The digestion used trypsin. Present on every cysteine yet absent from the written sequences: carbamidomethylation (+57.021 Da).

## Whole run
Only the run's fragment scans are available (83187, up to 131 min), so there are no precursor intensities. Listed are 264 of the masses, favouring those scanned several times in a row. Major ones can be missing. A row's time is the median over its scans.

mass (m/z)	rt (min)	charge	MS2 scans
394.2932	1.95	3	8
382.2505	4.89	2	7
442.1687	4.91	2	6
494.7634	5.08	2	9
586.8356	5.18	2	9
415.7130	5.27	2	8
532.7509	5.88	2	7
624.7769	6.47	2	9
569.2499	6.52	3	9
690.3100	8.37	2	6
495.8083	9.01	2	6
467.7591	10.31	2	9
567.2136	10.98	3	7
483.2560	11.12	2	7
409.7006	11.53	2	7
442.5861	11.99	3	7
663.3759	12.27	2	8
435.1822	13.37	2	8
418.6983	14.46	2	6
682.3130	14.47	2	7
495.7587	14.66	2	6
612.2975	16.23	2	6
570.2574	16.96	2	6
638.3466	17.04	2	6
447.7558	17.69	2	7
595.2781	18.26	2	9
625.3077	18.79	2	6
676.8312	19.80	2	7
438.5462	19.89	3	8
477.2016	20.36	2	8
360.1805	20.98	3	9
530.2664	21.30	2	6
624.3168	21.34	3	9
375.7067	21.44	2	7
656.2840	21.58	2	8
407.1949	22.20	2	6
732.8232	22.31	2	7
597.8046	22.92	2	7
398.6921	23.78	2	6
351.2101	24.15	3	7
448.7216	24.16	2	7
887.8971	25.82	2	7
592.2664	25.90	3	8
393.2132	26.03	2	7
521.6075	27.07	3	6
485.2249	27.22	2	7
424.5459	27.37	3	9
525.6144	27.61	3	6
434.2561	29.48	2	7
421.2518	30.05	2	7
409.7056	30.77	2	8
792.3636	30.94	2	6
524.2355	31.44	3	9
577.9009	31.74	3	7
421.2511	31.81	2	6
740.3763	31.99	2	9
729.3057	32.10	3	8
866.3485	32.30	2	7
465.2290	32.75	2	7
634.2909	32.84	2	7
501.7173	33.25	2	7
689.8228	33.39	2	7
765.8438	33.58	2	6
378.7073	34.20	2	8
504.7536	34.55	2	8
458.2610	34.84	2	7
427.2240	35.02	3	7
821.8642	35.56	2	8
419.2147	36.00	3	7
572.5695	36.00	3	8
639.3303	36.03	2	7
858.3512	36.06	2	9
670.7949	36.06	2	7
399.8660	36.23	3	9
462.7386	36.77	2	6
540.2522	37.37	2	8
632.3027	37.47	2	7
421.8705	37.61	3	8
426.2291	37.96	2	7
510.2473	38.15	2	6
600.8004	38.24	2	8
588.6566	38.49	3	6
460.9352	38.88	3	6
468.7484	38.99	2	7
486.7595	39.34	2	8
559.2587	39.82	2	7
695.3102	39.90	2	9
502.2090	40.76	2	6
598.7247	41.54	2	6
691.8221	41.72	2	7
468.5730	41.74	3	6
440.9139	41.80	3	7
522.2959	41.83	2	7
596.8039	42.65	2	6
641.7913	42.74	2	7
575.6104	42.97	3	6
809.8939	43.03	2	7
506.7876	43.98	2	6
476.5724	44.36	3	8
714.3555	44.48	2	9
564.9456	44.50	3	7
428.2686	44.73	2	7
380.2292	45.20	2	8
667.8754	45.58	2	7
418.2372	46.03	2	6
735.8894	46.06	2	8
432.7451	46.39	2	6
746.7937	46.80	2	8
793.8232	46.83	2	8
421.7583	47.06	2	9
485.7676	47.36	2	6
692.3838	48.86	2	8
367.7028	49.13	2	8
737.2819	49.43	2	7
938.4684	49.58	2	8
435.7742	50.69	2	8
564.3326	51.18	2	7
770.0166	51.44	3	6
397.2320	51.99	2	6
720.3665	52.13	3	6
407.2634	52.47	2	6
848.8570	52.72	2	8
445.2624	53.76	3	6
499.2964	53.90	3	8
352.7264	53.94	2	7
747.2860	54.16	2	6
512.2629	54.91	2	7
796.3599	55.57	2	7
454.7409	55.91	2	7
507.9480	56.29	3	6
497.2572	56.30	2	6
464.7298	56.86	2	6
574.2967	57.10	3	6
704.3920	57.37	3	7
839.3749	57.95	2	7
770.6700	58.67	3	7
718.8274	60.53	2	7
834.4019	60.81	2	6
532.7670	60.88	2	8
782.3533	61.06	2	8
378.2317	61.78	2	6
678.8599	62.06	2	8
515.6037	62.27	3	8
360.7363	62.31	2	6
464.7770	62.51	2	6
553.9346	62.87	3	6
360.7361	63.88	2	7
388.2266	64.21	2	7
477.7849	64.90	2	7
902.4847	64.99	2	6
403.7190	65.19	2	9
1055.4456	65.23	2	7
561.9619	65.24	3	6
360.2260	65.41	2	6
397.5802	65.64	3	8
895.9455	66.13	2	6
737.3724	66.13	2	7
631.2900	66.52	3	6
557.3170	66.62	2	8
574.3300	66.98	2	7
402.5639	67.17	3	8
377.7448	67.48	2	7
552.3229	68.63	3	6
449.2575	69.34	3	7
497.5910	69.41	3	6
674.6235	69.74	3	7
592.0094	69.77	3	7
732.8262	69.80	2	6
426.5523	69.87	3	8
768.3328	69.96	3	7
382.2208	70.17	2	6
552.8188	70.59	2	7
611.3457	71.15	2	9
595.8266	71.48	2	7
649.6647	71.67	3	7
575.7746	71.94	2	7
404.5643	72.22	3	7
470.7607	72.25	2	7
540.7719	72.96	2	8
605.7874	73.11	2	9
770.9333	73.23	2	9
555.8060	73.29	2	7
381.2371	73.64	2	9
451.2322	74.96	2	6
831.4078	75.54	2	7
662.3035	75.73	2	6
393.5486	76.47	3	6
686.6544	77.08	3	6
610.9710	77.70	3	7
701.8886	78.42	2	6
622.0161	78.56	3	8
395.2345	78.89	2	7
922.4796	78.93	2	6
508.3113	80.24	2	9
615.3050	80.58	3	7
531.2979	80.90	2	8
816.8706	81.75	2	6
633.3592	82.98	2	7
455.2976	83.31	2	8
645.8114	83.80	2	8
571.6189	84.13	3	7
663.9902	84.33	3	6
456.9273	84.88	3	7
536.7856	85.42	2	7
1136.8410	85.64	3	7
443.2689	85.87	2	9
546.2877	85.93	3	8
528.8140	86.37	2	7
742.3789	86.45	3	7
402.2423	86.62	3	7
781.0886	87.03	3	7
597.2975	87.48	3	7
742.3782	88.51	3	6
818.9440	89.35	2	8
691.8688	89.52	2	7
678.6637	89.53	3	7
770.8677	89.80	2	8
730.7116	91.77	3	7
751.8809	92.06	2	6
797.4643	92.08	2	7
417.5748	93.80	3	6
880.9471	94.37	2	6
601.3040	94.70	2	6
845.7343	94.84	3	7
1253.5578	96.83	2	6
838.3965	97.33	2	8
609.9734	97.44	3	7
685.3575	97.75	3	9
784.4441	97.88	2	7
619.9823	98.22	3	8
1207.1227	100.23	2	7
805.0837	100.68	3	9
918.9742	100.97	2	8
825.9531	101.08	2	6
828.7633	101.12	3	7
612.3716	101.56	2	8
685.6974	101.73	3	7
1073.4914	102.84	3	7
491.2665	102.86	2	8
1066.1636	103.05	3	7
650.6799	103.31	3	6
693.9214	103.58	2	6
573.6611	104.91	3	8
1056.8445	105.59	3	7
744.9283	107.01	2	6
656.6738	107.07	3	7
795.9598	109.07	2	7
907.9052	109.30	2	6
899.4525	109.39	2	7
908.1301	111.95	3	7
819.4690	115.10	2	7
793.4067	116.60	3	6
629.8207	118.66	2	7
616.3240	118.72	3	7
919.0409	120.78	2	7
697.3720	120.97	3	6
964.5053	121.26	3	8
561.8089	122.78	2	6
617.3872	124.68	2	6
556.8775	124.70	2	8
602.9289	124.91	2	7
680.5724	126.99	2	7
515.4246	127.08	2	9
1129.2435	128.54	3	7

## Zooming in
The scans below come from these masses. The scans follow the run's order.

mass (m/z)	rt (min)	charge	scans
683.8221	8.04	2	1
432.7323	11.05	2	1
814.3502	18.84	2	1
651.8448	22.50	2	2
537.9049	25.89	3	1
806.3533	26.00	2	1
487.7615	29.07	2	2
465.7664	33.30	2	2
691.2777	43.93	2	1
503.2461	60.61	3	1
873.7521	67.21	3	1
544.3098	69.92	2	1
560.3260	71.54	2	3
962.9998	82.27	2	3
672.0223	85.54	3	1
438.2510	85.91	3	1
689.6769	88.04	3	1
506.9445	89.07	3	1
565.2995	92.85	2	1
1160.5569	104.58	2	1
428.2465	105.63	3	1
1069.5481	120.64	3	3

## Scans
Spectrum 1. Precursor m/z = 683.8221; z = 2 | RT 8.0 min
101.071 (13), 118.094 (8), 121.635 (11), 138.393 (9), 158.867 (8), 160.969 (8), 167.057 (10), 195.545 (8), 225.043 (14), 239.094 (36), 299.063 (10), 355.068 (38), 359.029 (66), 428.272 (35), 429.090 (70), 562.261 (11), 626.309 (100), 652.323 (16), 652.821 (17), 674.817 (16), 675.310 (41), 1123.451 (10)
Likeliest peptide: unknown

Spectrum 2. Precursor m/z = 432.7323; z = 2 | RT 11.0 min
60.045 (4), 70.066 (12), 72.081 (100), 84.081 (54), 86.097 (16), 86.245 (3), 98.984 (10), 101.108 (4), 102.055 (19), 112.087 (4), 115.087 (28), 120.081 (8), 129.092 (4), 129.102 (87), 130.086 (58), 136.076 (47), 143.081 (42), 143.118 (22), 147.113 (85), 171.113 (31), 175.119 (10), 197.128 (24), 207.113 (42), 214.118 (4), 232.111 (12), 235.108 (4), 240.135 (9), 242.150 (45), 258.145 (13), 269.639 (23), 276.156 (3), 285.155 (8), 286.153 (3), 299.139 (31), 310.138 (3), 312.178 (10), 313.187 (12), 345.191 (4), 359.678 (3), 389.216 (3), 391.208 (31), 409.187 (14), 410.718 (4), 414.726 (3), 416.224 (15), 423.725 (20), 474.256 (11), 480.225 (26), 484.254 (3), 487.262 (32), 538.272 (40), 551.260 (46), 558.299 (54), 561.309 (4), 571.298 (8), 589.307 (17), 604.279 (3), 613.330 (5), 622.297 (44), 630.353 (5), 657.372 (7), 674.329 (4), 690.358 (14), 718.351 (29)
Likeliest peptide: SFRPTEK
Match probability: 0.98
Fragment annotation:
| m/z | ion |
|---|---|
| 147.113 | y1+ |
| 276.156 | y2+ |
| 474.256 | y4+ |
| 630.353 | y5+ |
| 389.216 | y6++ |
| 235.108 | b2+ |
| 391.208 | b3+ |
| 589.307 | b5+ |
| 718.351 | b6+ |
| 359.678 | b6++ |
| 129.102 | y1-H2O+ |
| 130.086 | y1-NH3+ |
| 258.145 | y2-H2O+ |
| 613.330 | y5-NH3+ |
| 571.298 | b5-H2O+ |
| 286.153 | b5-H2O++ |
| 60.045 | a1+ |
| 207.113 | a2+ |
| 690.358 | a6+ |
| 423.725 | prec-H2O++ |
| 484.254 | int. RPTE |
| 70.066 | immonium P |
| 84.081 | immonium K-NH3 |
| 101.108 | immonium K |
| 102.055 | immonium E |
| 112.087 | immonium R-NH3 |
| 120.081 | immonium F |
Probable second peptide in the scan: AAVAAASM(+15.99)R, charge 2, m/z 432.22; its peaks: b2+ 143.081, y1+ 175.119, b3+ 242.150, b4+ 313.187, y3+ 409.187, y4+ 480.225, y5+ 551.260, y6+ 622.297

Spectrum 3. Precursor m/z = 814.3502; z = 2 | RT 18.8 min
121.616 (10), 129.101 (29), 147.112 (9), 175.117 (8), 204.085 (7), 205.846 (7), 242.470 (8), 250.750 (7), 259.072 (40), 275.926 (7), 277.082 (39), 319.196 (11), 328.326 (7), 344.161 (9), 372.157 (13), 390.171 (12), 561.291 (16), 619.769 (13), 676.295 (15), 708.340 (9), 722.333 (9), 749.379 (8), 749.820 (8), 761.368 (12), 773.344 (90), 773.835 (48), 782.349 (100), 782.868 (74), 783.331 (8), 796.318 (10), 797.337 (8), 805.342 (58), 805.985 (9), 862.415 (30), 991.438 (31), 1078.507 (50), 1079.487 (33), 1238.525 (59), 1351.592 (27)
Likeliest peptide: EM(+15.99)ICSETAEEREK
Match probability: 0.99
Fragment annotation:
| m/z | ion |
|---|---|
| 147.112 | y1+ |
| 561.291 | y4+ |
| 761.368 | y6+ |
| 862.415 | y7+ |
| 1078.507 | y9+ |
| 1238.525 | y10+ |
| 619.769 | y10++ |
| 1351.592 | y11+ |
| 676.295 | y11++ |
| 749.820 | y12++ |
| 277.082 | b2+ |
| 390.171 | b3+ |
| 129.101 | y1-H2O+ |
| 259.072 | b2-H2O+ |
| 372.157 | b3-H2O+ |
| 805.342 | prec-H2O++ |

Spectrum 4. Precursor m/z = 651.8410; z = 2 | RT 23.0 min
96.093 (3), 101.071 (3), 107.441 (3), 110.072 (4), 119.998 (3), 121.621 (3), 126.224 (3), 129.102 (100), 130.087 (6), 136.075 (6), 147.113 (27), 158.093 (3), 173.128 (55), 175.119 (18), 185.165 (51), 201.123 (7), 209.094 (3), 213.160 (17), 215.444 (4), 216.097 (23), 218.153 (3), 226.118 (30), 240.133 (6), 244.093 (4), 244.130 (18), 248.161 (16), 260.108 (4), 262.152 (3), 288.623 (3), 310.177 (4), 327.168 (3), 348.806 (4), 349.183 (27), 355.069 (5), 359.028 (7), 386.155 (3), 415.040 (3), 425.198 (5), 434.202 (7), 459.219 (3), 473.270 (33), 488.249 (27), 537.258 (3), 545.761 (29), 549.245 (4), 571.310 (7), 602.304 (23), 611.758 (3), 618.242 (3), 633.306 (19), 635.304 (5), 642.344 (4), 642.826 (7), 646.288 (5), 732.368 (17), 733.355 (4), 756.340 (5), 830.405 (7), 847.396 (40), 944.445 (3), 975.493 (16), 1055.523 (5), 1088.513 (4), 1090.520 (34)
Likeliest peptide: VLDKDVCPQTK
Match probability: 0.99
Fragment annotation:
| m/z | ion |
|---|---|
| 147.113 | y1+ |
| 248.161 | y2+ |
| 473.270 | y4+ |
| 633.306 | y5+ |
| 732.368 | y6+ |
| 847.396 | y7+ |
| 975.493 | y8+ |
| 488.249 | y8++ |
| 1090.520 | y9+ |
| 545.761 | y9++ |
| 602.304 | y10++ |
| 213.160 | b2+ |
| 571.310 | b5+ |
| 830.405 | b7+ |
| 1055.523 | b9+ |
| 129.102 | y1-H2O+ |
| 130.087 | y1-NH3+ |
| 537.258 | y9-NH3++ |
| 310.177 | b3-H2O+ |
| 185.165 | a2+ |
| 642.826 | prec-H2O++ |
| 226.118 | int. PQ |
| 244.130 | int. DK |
| 260.108 | int. VC |
| 327.168 | int. PQT |
| 101.071 | immonium Q |

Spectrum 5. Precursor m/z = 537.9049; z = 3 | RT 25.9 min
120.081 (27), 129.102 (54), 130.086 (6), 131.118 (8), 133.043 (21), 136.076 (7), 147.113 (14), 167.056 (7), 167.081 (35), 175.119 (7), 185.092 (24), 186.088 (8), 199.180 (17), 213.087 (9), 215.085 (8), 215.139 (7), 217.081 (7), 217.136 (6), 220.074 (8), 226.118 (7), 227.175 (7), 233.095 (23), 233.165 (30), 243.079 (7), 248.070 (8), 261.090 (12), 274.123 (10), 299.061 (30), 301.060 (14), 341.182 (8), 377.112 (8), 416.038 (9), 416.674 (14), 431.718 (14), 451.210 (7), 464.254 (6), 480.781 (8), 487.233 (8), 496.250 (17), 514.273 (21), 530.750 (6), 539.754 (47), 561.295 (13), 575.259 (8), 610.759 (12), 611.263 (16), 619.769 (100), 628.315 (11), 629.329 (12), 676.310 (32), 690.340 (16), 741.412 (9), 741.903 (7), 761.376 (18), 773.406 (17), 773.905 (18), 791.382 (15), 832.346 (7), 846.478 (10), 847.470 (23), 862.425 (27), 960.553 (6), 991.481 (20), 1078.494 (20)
Against scan 3, this peptide measures about 15.99 Da lighter. The peaks in common include scan 3's y1+, y4+, y6+, y7+, y9+, y10++ and y11++. Moved by the same mass: that scan's b2+ to 261.090.
Likeliest peptide: EMICSETAEEREK
Match probability: 0.99
Fragment annotation:
| m/z | ion |
|---|---|
| 147.113 | y1+ |
| 561.295 | y4+ |
| 690.340 | y5+ |
| 761.376 | y6+ |
| 862.425 | y7+ |
| 431.718 | y7++ |
| 1078.494 | y9+ |
| 539.754 | y9++ |
| 619.769 | y10++ |
| 676.310 | y11++ |
| 451.210 | y11+++ |
| 261.090 | b2+ |
| 129.102 | y1-H2O+ |
| 130.086 | y1-NH3+ |
| 487.233 | y8-H2O++ |
| 530.750 | y9-H2O++ |
| 610.759 | y10-H2O++ |
| 243.079 | b2-H2O+ |
| 233.095 | a2+ |
| 217.081 | int. SE |
| 220.074 | int. CS-CO |
| 248.070 | int. CS |
| 274.123 | int. IC |
| 377.112 | int. CSE |
| 133.043 | immonium C(cam) |
| 611.263 | y10-H2O++ isotope |

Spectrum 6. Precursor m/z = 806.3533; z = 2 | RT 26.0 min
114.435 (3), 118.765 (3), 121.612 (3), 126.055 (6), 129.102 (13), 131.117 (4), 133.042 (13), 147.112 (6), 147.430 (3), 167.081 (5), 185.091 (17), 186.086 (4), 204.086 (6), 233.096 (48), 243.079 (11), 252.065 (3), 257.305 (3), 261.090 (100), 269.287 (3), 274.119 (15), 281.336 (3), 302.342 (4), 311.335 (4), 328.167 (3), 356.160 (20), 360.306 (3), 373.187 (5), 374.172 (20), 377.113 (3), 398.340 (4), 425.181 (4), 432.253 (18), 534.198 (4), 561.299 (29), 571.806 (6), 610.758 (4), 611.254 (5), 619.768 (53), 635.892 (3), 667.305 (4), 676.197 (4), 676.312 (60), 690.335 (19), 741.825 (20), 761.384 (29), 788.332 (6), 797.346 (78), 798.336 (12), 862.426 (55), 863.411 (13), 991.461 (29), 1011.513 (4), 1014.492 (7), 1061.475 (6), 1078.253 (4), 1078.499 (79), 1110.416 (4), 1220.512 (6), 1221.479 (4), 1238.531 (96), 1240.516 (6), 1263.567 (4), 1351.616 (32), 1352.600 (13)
The same neutral mass as scan 5, in a different charge state and at about the same time. The peaks in common include that scan's y1+, y4+, y5+, y6+, y7+, y9+, y10++ and y11++.
Likeliest peptide: EMICSETAEEREK
Match probability: 0.99
Fragment annotation:
| m/z | ion |
|---|---|
| 147.112 | y1+ |
| 432.253 | y3+ |
| 561.299 | y4+ |
| 690.335 | y5+ |
| 761.384 | y6+ |
| 862.426 | y7+ |
| 991.461 | y8+ |
| 1078.499 | y9+ |
| 1238.531 | y10+ |
| 619.768 | y10++ |
| 1351.616 | y11+ |
| 676.312 | y11++ |
| 741.825 | y12++ |
| 261.090 | b2+ |
| 374.172 | b3+ |
| 534.198 | b4+ |
| 129.102 | y1-H2O+ |
| 1061.475 | y9-NH3+ |
| 1220.512 | y10-H2O+ |
| 610.758 | y10-H2O++ |
| 611.254 | y10-NH3++ |
| 667.305 | y11-H2O++ |
| 243.079 | b2-H2O+ |
| 356.160 | b3-H2O+ |
| 233.096 | a2+ |
| 797.346 | prec-H2O++ |
| 274.119 | int. IC |
| 377.113 | int. CSE |
| 133.042 | immonium C(cam) |

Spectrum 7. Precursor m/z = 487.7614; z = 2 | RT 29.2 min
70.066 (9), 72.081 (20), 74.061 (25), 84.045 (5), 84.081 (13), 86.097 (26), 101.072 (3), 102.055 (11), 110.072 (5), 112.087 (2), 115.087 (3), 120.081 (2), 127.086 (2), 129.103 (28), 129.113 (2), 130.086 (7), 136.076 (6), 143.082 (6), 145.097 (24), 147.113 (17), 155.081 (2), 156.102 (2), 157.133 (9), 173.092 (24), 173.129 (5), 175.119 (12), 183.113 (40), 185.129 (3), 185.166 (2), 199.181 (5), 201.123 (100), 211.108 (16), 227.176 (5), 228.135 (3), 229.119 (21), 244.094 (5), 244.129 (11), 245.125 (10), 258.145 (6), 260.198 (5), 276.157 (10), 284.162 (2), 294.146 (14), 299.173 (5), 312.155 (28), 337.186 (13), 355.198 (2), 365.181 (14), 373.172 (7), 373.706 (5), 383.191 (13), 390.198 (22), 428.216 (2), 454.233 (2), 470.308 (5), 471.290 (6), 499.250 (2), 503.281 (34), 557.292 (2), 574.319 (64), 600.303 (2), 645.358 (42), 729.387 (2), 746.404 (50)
Likeliest peptide: EVTAALNEK
Match probability: 0.99
Fragment annotation:
| m/z | ion |
|---|---|
| 147.113 | y1+ |
| 276.157 | y2+ |
| 390.198 | y3+ |
| 503.281 | y4+ |
| 574.319 | y5+ |
| 645.358 | y6+ |
| 746.404 | y7+ |
| 373.706 | y7++ |
| 229.119 | b2+ |
| 129.103 | y1-H2O+ |
| 130.086 | y1-NH3+ |
| 258.145 | y2-H2O+ |
| 373.172 | y3-NH3+ |
| 557.292 | y5-NH3+ |
| 211.108 | b2-H2O+ |
| 312.155 | b3-H2O+ |
| 383.191 | b4-H2O+ |
| 454.233 | b5-H2O+ |
| 102.055 | a1+ |
| 201.123 | a2+ |
| 115.087 | int. AA-CO |
| 143.082 | int. AA |
| 145.097 | int. TA-CO |
| 155.081 | int. TA-H2O |
| 157.133 | int. AL-CO |
| 173.092 | int. TA |
| 185.129 | int. AL |
| 228.135 | int. LN |
| 244.094 | int. NE |
| 244.129 | int. TAA |
| 299.173 | int. ALN |
| 428.216 | int. ALNE |
| 72.081 | immonium V |
| 74.061 | immonium T |
| 84.045 | immonium E-H2O |
| 84.081 | immonium K-NH3 |
| 86.097 | immonium L/I |

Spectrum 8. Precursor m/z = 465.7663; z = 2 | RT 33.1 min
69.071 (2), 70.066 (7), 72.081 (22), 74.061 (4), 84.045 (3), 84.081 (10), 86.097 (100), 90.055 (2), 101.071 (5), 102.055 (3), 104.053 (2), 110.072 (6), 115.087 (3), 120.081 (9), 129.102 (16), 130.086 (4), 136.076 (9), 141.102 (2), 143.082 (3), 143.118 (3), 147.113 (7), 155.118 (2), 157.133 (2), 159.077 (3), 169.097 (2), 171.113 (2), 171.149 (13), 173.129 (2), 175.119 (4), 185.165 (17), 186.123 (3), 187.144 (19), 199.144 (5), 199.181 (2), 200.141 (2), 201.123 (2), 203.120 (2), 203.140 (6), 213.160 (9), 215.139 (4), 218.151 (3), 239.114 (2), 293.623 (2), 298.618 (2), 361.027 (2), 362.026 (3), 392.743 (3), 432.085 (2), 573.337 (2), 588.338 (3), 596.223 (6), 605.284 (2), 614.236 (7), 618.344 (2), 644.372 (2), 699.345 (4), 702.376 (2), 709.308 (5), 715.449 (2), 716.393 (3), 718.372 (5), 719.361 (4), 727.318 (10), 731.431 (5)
Likeliest peptide: no confident match

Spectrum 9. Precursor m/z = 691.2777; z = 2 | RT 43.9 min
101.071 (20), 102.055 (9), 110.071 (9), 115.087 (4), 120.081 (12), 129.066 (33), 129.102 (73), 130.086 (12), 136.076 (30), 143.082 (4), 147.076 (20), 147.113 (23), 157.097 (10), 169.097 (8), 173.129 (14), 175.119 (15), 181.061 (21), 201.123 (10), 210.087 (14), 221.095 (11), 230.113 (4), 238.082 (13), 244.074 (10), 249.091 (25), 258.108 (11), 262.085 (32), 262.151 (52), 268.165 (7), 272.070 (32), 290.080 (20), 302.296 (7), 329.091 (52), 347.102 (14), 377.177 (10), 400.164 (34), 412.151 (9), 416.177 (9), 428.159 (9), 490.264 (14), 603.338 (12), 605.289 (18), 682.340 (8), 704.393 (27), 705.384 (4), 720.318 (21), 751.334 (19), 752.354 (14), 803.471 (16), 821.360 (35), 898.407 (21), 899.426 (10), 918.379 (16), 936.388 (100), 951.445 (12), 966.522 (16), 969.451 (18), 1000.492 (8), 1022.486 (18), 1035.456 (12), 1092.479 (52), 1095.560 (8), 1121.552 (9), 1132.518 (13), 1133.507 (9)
Likeliest peptide: ECGVDTDDLDSR
Match probability: 0.99
Fragment annotation:
| m/z | ion |
|---|---|
| 175.119 | y1+ |
| 262.151 | y2+ |
| 377.177 | y3+ |
| 490.264 | y4+ |
| 605.289 | y5+ |
| 720.318 | y6+ |
| 821.360 | y7+ |
| 936.388 | y8+ |
| 1035.456 | y9+ |
| 1092.479 | y10+ |
| 290.080 | b2+ |
| 347.102 | b3+ |
| 918.379 | y8-H2O+ |
| 272.070 | b2-H2O+ |
| 329.091 | b3-H2O+ |
| 428.159 | b4-H2O+ |
| 102.055 | a1+ |
| 262.085 | a2+ |
| 129.102 | int. GV-CO |
| 157.097 | int. GV |

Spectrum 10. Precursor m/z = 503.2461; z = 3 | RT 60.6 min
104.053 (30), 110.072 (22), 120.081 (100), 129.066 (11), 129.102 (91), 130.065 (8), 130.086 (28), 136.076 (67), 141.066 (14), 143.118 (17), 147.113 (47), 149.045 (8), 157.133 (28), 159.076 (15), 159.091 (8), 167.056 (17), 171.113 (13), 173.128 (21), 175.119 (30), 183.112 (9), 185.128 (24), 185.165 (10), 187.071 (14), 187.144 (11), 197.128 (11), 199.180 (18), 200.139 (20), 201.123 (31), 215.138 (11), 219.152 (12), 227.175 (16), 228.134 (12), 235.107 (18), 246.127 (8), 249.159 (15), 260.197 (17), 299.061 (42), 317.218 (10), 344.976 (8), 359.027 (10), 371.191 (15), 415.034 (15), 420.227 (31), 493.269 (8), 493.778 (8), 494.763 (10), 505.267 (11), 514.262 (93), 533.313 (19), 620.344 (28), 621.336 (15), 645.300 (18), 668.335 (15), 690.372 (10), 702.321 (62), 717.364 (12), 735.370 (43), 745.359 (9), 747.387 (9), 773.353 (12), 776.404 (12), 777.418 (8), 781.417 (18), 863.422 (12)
Likeliest peptide: RIEDMGADSICIK
Match probability: 0.99
Fragment annotation:
| m/z | ion |
|---|---|
| 147.113 | y1+ |
| 260.197 | y2+ |
| 420.227 | y3+ |
| 533.313 | y4+ |
| 620.344 | y5+ |
| 735.370 | y6+ |
| 863.422 | y8+ |
| 514.262 | b4+ |
| 645.300 | b5+ |
| 702.321 | b6+ |
| 773.353 | b7+ |
| 129.102 | y1-H2O+ |
| 130.086 | y1-NH3+ |
| 717.364 | y6-H2O+ |
| 104.053 | immonium M |

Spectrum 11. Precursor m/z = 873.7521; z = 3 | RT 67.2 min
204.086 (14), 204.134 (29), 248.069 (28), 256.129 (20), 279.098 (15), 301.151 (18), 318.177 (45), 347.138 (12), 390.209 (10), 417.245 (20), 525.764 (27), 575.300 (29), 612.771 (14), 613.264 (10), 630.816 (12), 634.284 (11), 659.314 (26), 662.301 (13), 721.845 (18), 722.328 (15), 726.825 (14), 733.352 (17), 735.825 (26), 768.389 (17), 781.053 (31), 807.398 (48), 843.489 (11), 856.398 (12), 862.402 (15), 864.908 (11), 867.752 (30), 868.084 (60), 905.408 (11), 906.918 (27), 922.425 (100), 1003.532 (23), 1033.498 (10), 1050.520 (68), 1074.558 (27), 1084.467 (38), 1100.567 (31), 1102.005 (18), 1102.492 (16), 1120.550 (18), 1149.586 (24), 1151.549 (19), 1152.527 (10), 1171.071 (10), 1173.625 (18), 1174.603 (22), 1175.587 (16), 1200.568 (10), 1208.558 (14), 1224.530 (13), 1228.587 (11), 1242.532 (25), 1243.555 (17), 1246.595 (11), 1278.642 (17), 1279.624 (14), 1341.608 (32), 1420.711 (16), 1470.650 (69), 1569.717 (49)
Likeliest peptide: YDTTQGRFDGTVEVKDGGFEVNGK
Match probability: 0.99
Fragment annotation:
| m/z | ion |
|---|---|
| 204.134 | y2+ |
| 318.177 | y3+ |
| 417.245 | y4+ |
| 807.398 | y8+ |
| 922.425 | y9+ |
| 1050.520 | y10+ |
| 525.764 | y10++ |
| 1149.586 | y11+ |
| 575.300 | y11++ |
| 1278.642 | y12+ |
| 768.389 | y15++ |
| 1120.550 | y21++ |
| 1171.071 | y22++ |
| 781.053 | y22+++ |
| 1228.587 | y23++ |
| 279.098 | b2+ |
| 1084.467 | b9+ |
| 1242.532 | b11+ |
| 1341.608 | b12+ |
| 1470.650 | b13+ |
| 735.825 | b13++ |
| 1569.717 | b14+ |
| 906.918 | b16++ |
| 1102.005 | b20++ |
| 1208.558 | b22++ |
| 301.151 | y3-NH3+ |
| 733.352 | y7-NH3+ |
| 905.408 | y9-NH3+ |
| 1033.498 | y10-NH3+ |
| 630.816 | y12-H2O++ |
| 1224.530 | b11-H2O+ |
| 612.771 | b11-H2O++ |
| 613.264 | b11-NH3++ |
| 662.301 | b12-H2O++ |
| 726.825 | b13-H2O++ |
| 867.752 | prec-H2O+++ |
| 868.084 | prec-H2O+++ isotope |

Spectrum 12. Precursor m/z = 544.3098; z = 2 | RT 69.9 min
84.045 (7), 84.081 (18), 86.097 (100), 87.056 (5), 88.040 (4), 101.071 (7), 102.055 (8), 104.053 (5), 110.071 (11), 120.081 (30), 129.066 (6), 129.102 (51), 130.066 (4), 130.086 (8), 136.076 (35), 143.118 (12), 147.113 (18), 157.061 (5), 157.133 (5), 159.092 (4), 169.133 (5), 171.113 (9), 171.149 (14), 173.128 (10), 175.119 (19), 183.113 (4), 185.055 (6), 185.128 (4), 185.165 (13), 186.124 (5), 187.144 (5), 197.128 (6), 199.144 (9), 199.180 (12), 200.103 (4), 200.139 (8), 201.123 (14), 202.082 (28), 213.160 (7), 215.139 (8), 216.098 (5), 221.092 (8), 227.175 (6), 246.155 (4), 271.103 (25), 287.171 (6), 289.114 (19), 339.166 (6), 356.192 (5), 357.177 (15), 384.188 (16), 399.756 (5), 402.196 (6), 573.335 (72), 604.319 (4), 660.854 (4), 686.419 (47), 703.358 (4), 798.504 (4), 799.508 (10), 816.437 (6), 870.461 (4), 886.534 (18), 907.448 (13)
Likeliest peptide: SNSILPSITR
Match probability: 0.99
Fragment annotation:
| m/z | ion |
|---|---|
| 175.119 | y1+ |
| 573.335 | y5+ |
| 287.171 | y5++ |
| 686.419 | y6+ |
| 799.508 | y7+ |
| 886.534 | y8+ |
| 202.082 | b2+ |
| 289.114 | b3+ |
| 402.196 | b4+ |
| 185.055 | b2-NH3+ |
| 271.103 | b3-H2O+ |
| 384.188 | b4-H2O+ |
| 173.128 | int. SI-CO |
| 183.113 | int. SI-H2O |
| 187.144 | int. IT-CO |
| 197.128 | int. IT-H2O |
| 199.180 | int. IL-CO |
| 201.123 | int. SI |
| 215.139 | int. IT |
| 227.175 | int. IL |
| 86.097 | immonium L/I |
| 87.056 | immonium N |

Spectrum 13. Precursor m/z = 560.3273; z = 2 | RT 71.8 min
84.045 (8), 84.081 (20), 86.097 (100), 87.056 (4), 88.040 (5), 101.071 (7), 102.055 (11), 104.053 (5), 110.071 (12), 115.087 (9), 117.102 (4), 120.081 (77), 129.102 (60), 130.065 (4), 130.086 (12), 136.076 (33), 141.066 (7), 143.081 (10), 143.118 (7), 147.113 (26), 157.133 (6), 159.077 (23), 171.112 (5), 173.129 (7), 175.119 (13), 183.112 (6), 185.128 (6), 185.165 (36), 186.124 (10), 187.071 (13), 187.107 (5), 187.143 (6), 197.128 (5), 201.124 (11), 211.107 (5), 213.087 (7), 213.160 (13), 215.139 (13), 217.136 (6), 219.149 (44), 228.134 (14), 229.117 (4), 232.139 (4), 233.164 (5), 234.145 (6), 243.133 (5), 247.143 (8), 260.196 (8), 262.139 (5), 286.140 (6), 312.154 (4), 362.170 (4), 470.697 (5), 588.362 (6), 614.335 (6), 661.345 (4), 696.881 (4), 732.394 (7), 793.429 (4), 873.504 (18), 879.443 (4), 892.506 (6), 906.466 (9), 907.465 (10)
Likeliest peptide: FVDAVVQTIK
Match probability: 0.90
Fragment annotation:
| m/z | ion |
|---|---|
| 147.113 | y1+ |
| 260.196 | y2+ |
| 588.362 | y5+ |
| 873.504 | y8+ |
| 247.143 | b2+ |
| 362.170 | b3+ |
| 129.102 | y1-H2O+ |
| 130.086 | y1-NH3+ |
| 219.149 | a2+ |
| 286.140 | int. VDA |
| 84.045 | immonium Q-NH3 |
| 84.081 | immonium K-NH3 |
| 86.097 | immonium L/I |
| 88.040 | immonium D |
| 101.071 | immonium Q |
| 120.081 | immonium F |

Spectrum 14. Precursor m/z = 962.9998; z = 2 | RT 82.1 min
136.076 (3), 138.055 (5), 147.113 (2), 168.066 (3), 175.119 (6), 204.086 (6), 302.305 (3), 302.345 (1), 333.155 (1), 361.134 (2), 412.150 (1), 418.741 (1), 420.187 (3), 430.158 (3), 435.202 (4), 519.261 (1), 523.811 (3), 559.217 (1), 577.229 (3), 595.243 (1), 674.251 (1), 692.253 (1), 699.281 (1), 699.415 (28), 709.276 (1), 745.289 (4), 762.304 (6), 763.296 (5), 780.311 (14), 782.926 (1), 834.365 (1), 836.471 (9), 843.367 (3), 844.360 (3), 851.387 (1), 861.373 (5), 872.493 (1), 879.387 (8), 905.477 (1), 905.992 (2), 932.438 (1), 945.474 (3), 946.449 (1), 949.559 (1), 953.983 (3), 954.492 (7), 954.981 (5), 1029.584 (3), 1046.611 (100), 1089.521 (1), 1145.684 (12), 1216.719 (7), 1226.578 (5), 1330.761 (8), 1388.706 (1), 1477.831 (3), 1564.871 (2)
Likeliest peptide: DSGTSFNAVPLHPNTVLR
Match probability: 0.99
Fragment annotation:
| m/z | ion |
|---|---|
| 175.119 | y1+ |
| 699.415 | y6+ |
| 836.471 | y7+ |
| 949.559 | y8+ |
| 1046.611 | y9+ |
| 523.811 | y9++ |
| 1145.684 | y10+ |
| 1216.719 | y11+ |
| 1330.761 | y12+ |
| 1477.831 | y13+ |
| 1564.871 | y14+ |
| 782.926 | y14++ |
| 905.477 | y17++ |
| 361.134 | b4+ |
| 595.243 | b6+ |
| 709.276 | b7+ |
| 780.311 | b8+ |
| 879.387 | b9+ |
| 1089.521 | b11+ |
| 1226.578 | b12+ |
| 1029.584 | y9-NH3+ |
| 430.158 | b5-H2O+ |
| 577.229 | b6-H2O+ |
| 692.253 | b7-NH3+ |
| 762.304 | b8-H2O+ |
| 763.296 | b8-NH3+ |
| 861.373 | b9-H2O+ |
| 851.387 | a9+ |
| 953.983 | prec-H2O++ |
| 954.492 | prec-NH3++ |
| 333.155 | int. FNA |
| 420.187 | int. SFNA |

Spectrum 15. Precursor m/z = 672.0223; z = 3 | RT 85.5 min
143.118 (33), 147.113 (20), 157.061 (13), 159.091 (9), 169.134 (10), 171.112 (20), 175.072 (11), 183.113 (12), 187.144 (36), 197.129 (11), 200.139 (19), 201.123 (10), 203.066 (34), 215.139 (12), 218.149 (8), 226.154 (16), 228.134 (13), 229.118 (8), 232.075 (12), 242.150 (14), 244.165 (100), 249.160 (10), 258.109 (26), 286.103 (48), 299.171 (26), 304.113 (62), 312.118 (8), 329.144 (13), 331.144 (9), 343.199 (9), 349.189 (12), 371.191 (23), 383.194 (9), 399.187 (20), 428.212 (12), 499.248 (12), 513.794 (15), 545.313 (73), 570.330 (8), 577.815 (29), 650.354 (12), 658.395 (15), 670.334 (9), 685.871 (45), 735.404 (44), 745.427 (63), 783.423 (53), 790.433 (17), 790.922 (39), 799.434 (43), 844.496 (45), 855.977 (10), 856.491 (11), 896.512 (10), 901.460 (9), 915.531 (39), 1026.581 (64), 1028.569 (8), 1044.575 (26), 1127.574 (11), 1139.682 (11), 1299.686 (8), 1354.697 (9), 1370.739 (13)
Likeliest peptide: SDTIQVACLPEKDSLLPK
Match probability: 0.99
Fragment annotation:
| m/z | ion |
|---|---|
| 147.113 | y1+ |
| 244.165 | y2+ |
| 1026.581 | y9+ |
| 513.794 | y9++ |
| 1299.686 | y11+ |
| 650.354 | y11++ |
| 1370.739 | y12+ |
| 685.871 | y12++ |
| 735.404 | y13++ |
| 799.434 | y14++ |
| 855.977 | y15++ |
| 203.066 | b2+ |
| 304.113 | b3+ |
| 226.154 | y2-H2O+ |
| 790.433 | y14-H2O++ |
| 790.922 | y14-NH3++ |
| 286.103 | b3-H2O+ |
| 399.187 | b4-H2O+ |
| 175.072 | a2+ |
| 143.118 | int. VA-CO |
| 171.112 | int. VA |
| 183.113 | int. SL-H2O |
| 187.144 | int. TI-CO |
| 197.129 | int. TI-H2O |
| 200.139 | int. QV-CO |
| 201.123 | int. SL |
| 215.139 | int. TI |
| 228.134 | int. QV |
| 232.075 | int. AC |
| 242.150 | int. IQ |
| 299.171 | int. QVA |
| 331.144 | int. VAC |
| 343.199 | int. TIQ |

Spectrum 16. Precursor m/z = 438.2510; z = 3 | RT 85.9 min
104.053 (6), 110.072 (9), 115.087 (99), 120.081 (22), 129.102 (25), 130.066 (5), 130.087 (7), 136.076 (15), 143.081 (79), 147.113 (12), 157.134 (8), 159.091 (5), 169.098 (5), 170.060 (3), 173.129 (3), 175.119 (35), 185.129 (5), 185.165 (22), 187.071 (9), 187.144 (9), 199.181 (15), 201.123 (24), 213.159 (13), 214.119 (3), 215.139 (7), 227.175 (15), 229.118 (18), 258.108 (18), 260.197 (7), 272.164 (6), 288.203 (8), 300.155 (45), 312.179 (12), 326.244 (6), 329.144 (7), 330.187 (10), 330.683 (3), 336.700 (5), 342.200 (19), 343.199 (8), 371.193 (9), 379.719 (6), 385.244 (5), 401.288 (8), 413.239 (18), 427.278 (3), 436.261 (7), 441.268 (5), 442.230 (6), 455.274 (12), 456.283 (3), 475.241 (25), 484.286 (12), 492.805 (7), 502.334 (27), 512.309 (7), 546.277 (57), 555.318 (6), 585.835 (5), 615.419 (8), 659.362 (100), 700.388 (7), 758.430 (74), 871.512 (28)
Likeliest peptide: AAADLLVLAYHR
Match probability: 0.99
Fragment annotation:
| m/z | ion |
|---|---|
| 175.119 | y1+ |
| 312.179 | y2+ |
| 475.241 | y3+ |
| 546.277 | y4+ |
| 659.362 | y5+ |
| 330.187 | y5++ |
| 758.430 | y6+ |
| 379.719 | y6++ |
| 871.512 | y7+ |
| 436.261 | y7++ |
| 492.805 | y8++ |
| 585.835 | y10++ |
| 143.081 | b2+ |
| 214.119 | b3+ |
| 329.144 | b4+ |
| 442.230 | b5+ |
| 555.318 | b6+ |
| 484.286 | y8-NH3++ |
| 115.087 | a2+ |
| 157.134 | int. LA-CO |
| 185.129 | int. LA |
| 185.165 | int. LV-CO |
| 187.071 | int. AD |
| 199.181 | int. LL-CO |
| 201.123 | int. DL-CO |
| 213.159 | int. LV |
| 227.175 | int. LL |
| 229.118 | int. DL |
| 258.108 | int. AAD |
| 300.155 | int. ADL |
| 326.244 | int. LLV |
| 342.200 | int. DLL |
| 371.193 | int. AADL |
| 413.239 | int. ADLL |
| 441.268 | int. DLLV |
| 110.072 | immonium H |
| 136.076 | immonium Y |

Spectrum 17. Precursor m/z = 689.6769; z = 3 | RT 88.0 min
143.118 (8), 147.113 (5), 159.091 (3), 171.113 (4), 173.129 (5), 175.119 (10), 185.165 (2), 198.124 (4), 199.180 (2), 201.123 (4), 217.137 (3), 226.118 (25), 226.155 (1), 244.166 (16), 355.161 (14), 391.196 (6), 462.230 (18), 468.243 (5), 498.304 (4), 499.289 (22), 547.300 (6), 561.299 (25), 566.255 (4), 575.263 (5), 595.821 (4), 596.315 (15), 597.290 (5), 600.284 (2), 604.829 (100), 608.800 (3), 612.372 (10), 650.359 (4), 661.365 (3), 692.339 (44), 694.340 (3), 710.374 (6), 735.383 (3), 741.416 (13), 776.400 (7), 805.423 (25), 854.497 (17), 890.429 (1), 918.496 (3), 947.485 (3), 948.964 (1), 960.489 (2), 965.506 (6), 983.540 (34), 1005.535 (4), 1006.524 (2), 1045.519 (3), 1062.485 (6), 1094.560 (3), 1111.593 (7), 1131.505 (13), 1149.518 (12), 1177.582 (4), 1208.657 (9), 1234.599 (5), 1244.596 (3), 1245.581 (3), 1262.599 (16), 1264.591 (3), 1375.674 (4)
Likeliest peptide: VREIYDNGDSLIMVATDR
Match probability: 0.99
Fragment annotation:
| m/z | ion |
|---|---|
| 175.119 | y1+ |
| 391.196 | y3+ |
| 462.230 | y4+ |
| 561.299 | y5+ |
| 692.339 | y6+ |
| 805.423 | y7+ |
| 918.496 | y8+ |
| 1005.535 | y9+ |
| 1177.582 | y11+ |
| 498.304 | b4+ |
| 661.365 | b5+ |
| 776.400 | b6+ |
| 890.429 | b7+ |
| 1062.485 | b9+ |
| 1149.518 | b10+ |
| 575.263 | b10++ |
| 1262.599 | b11+ |
| 1375.674 | b12+ |
| 1131.505 | b10-H2O+ |
| 566.255 | b10-H2O++ |
| 1244.596 | b11-H2O+ |
| 1245.581 | b11-NH3+ |
| 1234.599 | a11+ |
Probable second peptide in the scan: GLPQELELPSAPK, charge 2, m/z 689.88; its peaks: y1+ 147.113, b2+ 171.113, y2+ 244.166, y5+ 499.289, y6+ 612.372, y7+ 741.416, y8+ 854.497, y9+ 983.540, y10+ 1111.593, y11+ 1208.657

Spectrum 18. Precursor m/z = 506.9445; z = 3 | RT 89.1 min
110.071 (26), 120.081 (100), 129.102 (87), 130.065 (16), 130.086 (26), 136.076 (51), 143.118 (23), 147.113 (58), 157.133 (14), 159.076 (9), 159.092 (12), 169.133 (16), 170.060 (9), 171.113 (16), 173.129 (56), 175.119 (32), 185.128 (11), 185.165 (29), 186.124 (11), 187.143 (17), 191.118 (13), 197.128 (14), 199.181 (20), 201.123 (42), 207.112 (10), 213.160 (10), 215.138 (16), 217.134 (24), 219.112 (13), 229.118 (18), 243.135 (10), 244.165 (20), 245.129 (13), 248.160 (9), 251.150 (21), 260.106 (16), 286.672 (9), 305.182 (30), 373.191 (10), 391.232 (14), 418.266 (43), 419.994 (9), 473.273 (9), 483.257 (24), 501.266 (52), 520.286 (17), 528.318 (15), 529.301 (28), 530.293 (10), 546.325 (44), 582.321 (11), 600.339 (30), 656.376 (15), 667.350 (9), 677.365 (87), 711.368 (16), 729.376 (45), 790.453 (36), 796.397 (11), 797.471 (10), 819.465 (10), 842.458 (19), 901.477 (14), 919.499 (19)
Likeliest peptide: DGKTVVELMQLGTK
Match probability: 0.99
Fragment annotation:
| m/z | ion |
|---|---|
| 147.113 | y1+ |
| 248.160 | y2+ |
| 305.182 | y3+ |
| 418.266 | y4+ |
| 546.325 | y5+ |
| 677.365 | y6+ |
| 790.453 | y7+ |
| 919.499 | y8+ |
| 501.266 | b5+ |
| 600.339 | b6+ |
| 729.376 | b7+ |
| 842.458 | b8+ |
| 129.102 | y1-H2O+ |
| 130.086 | y1-NH3+ |
| 201.123 | y4-NH3++ |
| 528.318 | y5-H2O+ |
| 529.301 | y5-NH3+ |
| 901.477 | y8-H2O+ |
| 483.257 | b5-H2O+ |
| 582.321 | b6-H2O+ |
| 711.368 | b7-H2O+ |
| 473.273 | a5+ |
| 143.118 | int. LG-CO |
| 159.076 | int. GT |
| 171.113 | int. LG |
| 186.124 | int. GK |
| 215.138 | int. EL-CO |
| 229.118 | int. VE |
| 243.135 | int. EL |
| 260.106 | int. MQ |
| 373.191 | int. LMQ |

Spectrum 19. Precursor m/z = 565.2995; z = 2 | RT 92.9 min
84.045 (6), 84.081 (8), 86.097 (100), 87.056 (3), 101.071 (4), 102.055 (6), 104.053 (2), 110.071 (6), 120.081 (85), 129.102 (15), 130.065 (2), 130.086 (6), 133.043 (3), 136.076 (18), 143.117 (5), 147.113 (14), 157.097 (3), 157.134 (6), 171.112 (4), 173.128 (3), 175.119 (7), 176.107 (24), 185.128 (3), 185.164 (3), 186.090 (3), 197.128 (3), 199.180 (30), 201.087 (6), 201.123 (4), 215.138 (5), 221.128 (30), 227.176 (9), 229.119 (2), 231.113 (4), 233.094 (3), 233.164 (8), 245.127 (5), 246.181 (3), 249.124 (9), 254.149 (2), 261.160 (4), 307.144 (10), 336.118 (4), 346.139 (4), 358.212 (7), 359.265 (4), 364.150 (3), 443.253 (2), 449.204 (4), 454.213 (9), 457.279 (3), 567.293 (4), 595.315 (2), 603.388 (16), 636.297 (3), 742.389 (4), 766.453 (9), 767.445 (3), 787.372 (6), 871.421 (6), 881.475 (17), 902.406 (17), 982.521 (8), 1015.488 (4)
Likeliest peptide: FTDYPFLVK
Match probability: 0.99
Fragment annotation:
| m/z | ion |
|---|---|
| 147.113 | y1+ |
| 246.181 | y2+ |
| 359.265 | y3+ |
| 603.388 | y5+ |
| 766.453 | y6+ |
| 881.475 | y7+ |
| 982.521 | y8+ |
| 249.124 | b2+ |
| 364.150 | b3+ |
| 129.102 | y1-H2O+ |
| 130.086 | y1-NH3+ |
| 231.113 | b2-H2O+ |
| 346.139 | b3-H2O+ |
| 221.128 | a2+ |
| 233.164 | int. FL-CO |
| 245.127 | int. PF |
| 261.160 | int. FL |
| 358.212 | int. PFL |
| 457.279 | int. PFLV |
| 84.081 | immonium K-NH3 |
| 86.097 | immonium L/I |
| 120.081 | immonium F |
| 136.076 | immonium Y |

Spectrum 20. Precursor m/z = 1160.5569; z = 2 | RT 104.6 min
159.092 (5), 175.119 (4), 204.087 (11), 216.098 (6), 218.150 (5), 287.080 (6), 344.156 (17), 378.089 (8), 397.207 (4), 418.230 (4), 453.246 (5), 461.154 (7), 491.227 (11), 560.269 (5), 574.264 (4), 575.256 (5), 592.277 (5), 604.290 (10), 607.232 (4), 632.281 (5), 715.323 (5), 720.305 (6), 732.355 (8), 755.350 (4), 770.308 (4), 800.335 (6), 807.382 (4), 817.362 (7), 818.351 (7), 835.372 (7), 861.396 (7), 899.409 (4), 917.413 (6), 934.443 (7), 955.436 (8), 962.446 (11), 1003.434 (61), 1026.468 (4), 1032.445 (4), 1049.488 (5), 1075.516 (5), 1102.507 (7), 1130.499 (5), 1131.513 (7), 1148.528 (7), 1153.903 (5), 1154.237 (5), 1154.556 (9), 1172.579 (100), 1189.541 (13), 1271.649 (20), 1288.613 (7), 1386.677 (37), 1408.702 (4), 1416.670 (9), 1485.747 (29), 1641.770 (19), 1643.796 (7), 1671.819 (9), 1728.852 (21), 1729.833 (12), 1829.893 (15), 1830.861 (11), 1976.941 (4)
Likeliest peptide: TNQFTGWVDVPLTEQGEAEAK
Match probability: 0.99
Fragment annotation:
| m/z | ion |
|---|---|
| 218.150 | y2+ |
| 418.230 | y4+ |
| 604.290 | y6+ |
| 732.355 | y7+ |
| 861.396 | y8+ |
| 962.446 | y9+ |
| 1075.516 | y10+ |
| 1172.579 | y11+ |
| 1271.649 | y12+ |
| 1386.677 | y13+ |
| 1485.747 | y14+ |
| 1671.819 | y15+ |
| 1728.852 | y16+ |
| 1829.893 | y17+ |
| 1976.941 | y18+ |
| 216.098 | b2+ |
| 344.156 | b3+ |
| 491.227 | b4+ |
| 592.277 | b5+ |
| 835.372 | b7+ |
| 934.443 | b8+ |
| 1148.528 | b10+ |
| 715.323 | y7-NH3+ |
| 1154.556 | y11-H2O+ |
| 574.264 | b5-H2O+ |
| 575.256 | b5-NH3+ |
| 817.362 | b7-H2O+ |
| 818.351 | b7-NH3+ |
| 917.413 | b8-NH3+ |
| 1032.445 | b9-NH3+ |
| 1131.513 | b10-NH3+ |
| 807.382 | a7+ |
| 159.092 | immonium W |

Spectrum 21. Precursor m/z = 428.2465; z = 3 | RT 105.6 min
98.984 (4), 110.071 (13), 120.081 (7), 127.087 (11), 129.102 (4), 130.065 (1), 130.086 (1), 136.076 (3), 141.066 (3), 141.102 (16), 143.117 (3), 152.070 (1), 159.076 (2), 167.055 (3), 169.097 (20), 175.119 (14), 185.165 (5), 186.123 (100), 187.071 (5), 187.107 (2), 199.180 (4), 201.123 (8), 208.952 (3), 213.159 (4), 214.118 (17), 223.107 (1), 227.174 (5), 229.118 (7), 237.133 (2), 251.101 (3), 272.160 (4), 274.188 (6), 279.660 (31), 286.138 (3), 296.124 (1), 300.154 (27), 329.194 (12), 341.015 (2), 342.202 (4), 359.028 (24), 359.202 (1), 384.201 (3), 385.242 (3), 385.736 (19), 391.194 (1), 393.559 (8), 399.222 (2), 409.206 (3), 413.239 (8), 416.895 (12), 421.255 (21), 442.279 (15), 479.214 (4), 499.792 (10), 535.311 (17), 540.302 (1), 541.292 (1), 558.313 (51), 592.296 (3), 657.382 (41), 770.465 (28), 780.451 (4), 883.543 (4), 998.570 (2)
Likeliest peptide: NVADILVHFVR
Match probability: 0.99
Fragment annotation:
| m/z | ion |
|---|---|
| 175.119 | y1+ |
| 274.188 | y2+ |
| 421.255 | y3+ |
| 558.313 | y4+ |
| 279.660 | y4++ |
| 657.382 | y5+ |
| 329.194 | y5++ |
| 770.465 | y6+ |
| 385.736 | y6++ |
| 883.543 | y7+ |
| 442.279 | y7++ |
| 998.570 | y8+ |
| 499.792 | y8++ |
| 535.311 | y9++ |
| 214.118 | b2+ |
| 540.302 | y4-H2O+ |
| 541.292 | y4-NH3+ |
| 186.123 | a2+ |
| 159.076 | int. AD-CO |
| 185.165 | int. LV-CO |
| 187.071 | int. AD |
| 199.180 | int. IL-CO |
| 201.123 | int. DI-CO |
| 213.159 | int. LV |
| 227.174 | int. IL |
| 229.118 | int. DI |
| 237.133 | int. VH |
| 286.138 | int. VAD |
| 300.154 | int. ADI |
| 342.202 | int. DIL |
| 384.201 | int. VHF |
| 399.222 | int. VADI |
| 413.239 | int. ADIL |
| 110.071 | immonium H |
| 120.081 | immonium F |

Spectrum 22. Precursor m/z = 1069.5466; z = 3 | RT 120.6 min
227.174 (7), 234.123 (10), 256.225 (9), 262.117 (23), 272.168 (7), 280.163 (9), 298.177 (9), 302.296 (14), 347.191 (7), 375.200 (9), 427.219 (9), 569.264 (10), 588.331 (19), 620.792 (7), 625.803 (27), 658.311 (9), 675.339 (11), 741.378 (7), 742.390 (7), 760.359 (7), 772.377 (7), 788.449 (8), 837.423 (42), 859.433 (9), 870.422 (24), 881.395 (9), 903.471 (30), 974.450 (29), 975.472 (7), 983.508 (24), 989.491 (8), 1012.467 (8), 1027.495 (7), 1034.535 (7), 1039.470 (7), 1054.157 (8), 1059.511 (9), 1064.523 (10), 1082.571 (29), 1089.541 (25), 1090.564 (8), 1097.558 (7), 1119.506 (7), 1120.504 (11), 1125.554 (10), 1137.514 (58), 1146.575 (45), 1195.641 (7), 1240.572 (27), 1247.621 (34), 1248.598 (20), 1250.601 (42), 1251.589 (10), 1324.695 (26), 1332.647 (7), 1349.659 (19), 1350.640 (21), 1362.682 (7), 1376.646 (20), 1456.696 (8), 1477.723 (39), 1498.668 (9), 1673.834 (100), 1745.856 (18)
Likeliest peptide: NFIQQEVDYIVLAPVTETGWDTVLQEAK
Match probability: 0.99
Fragment annotation:
| m/z | ion |
|---|---|
| 347.191 | y3+ |
| 588.331 | y5+ |
| 788.449 | y7+ |
| 903.471 | y8+ |
| 1089.541 | y9+ |
| 1146.575 | y10+ |
| 1247.621 | y11+ |
| 1376.646 | y12+ |
| 1477.723 | y13+ |
| 1673.834 | y15+ |
| 837.423 | y15++ |
| 262.117 | b2+ |
| 375.200 | b3+ |
| 760.359 | b6+ |
| 859.433 | b7+ |
| 974.450 | b8+ |
| 1137.514 | b9+ |
| 1250.601 | b10+ |
| 1349.659 | b11+ |
| 1119.506 | b9-H2O+ |
| 1120.504 | b9-NH3+ |
| 1332.647 | b11-NH3+ |
| 234.123 | a2+ |
| 280.163 | int. PVT-H2O |
| 298.177 | int. PVT |
| 427.219 | int. PVTE |

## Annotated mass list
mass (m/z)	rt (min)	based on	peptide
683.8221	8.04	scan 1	unlabelled
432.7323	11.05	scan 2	SFRPTEK
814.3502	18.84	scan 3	EM(+15.99)ICSETAEEREK
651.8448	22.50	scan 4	VLDKDVCPQTK
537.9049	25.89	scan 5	EMICSETAEEREK
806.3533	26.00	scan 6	EMICSETAEEREK
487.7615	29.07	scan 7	EVTAALNEK
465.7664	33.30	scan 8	unlabelled
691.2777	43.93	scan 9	ECGVDTDDLDSR
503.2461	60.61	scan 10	RIEDMGADSICIK
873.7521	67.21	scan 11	YDTTQGRFDGTVEVKDGGFEVNGK
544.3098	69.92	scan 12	SNSILPSITR
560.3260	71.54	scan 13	FVDAVVQTIK
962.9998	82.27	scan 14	DSGTSFNAVPLHPNTVLR
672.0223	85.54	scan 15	SDTIQVACLPEKDSLLPK
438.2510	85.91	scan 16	AAADLLVLAYHR
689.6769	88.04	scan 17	VREIYDNGDSLIMVATDR
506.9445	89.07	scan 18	DGKTVVELMQLGTK
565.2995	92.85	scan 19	FTDYPFLVK
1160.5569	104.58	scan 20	TNQFTGWVDVPLTEQGEAEAK
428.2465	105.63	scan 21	NVADILVHFVR
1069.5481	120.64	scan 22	NFIQQEVDYIVLAPVTETGWDTVLQEAK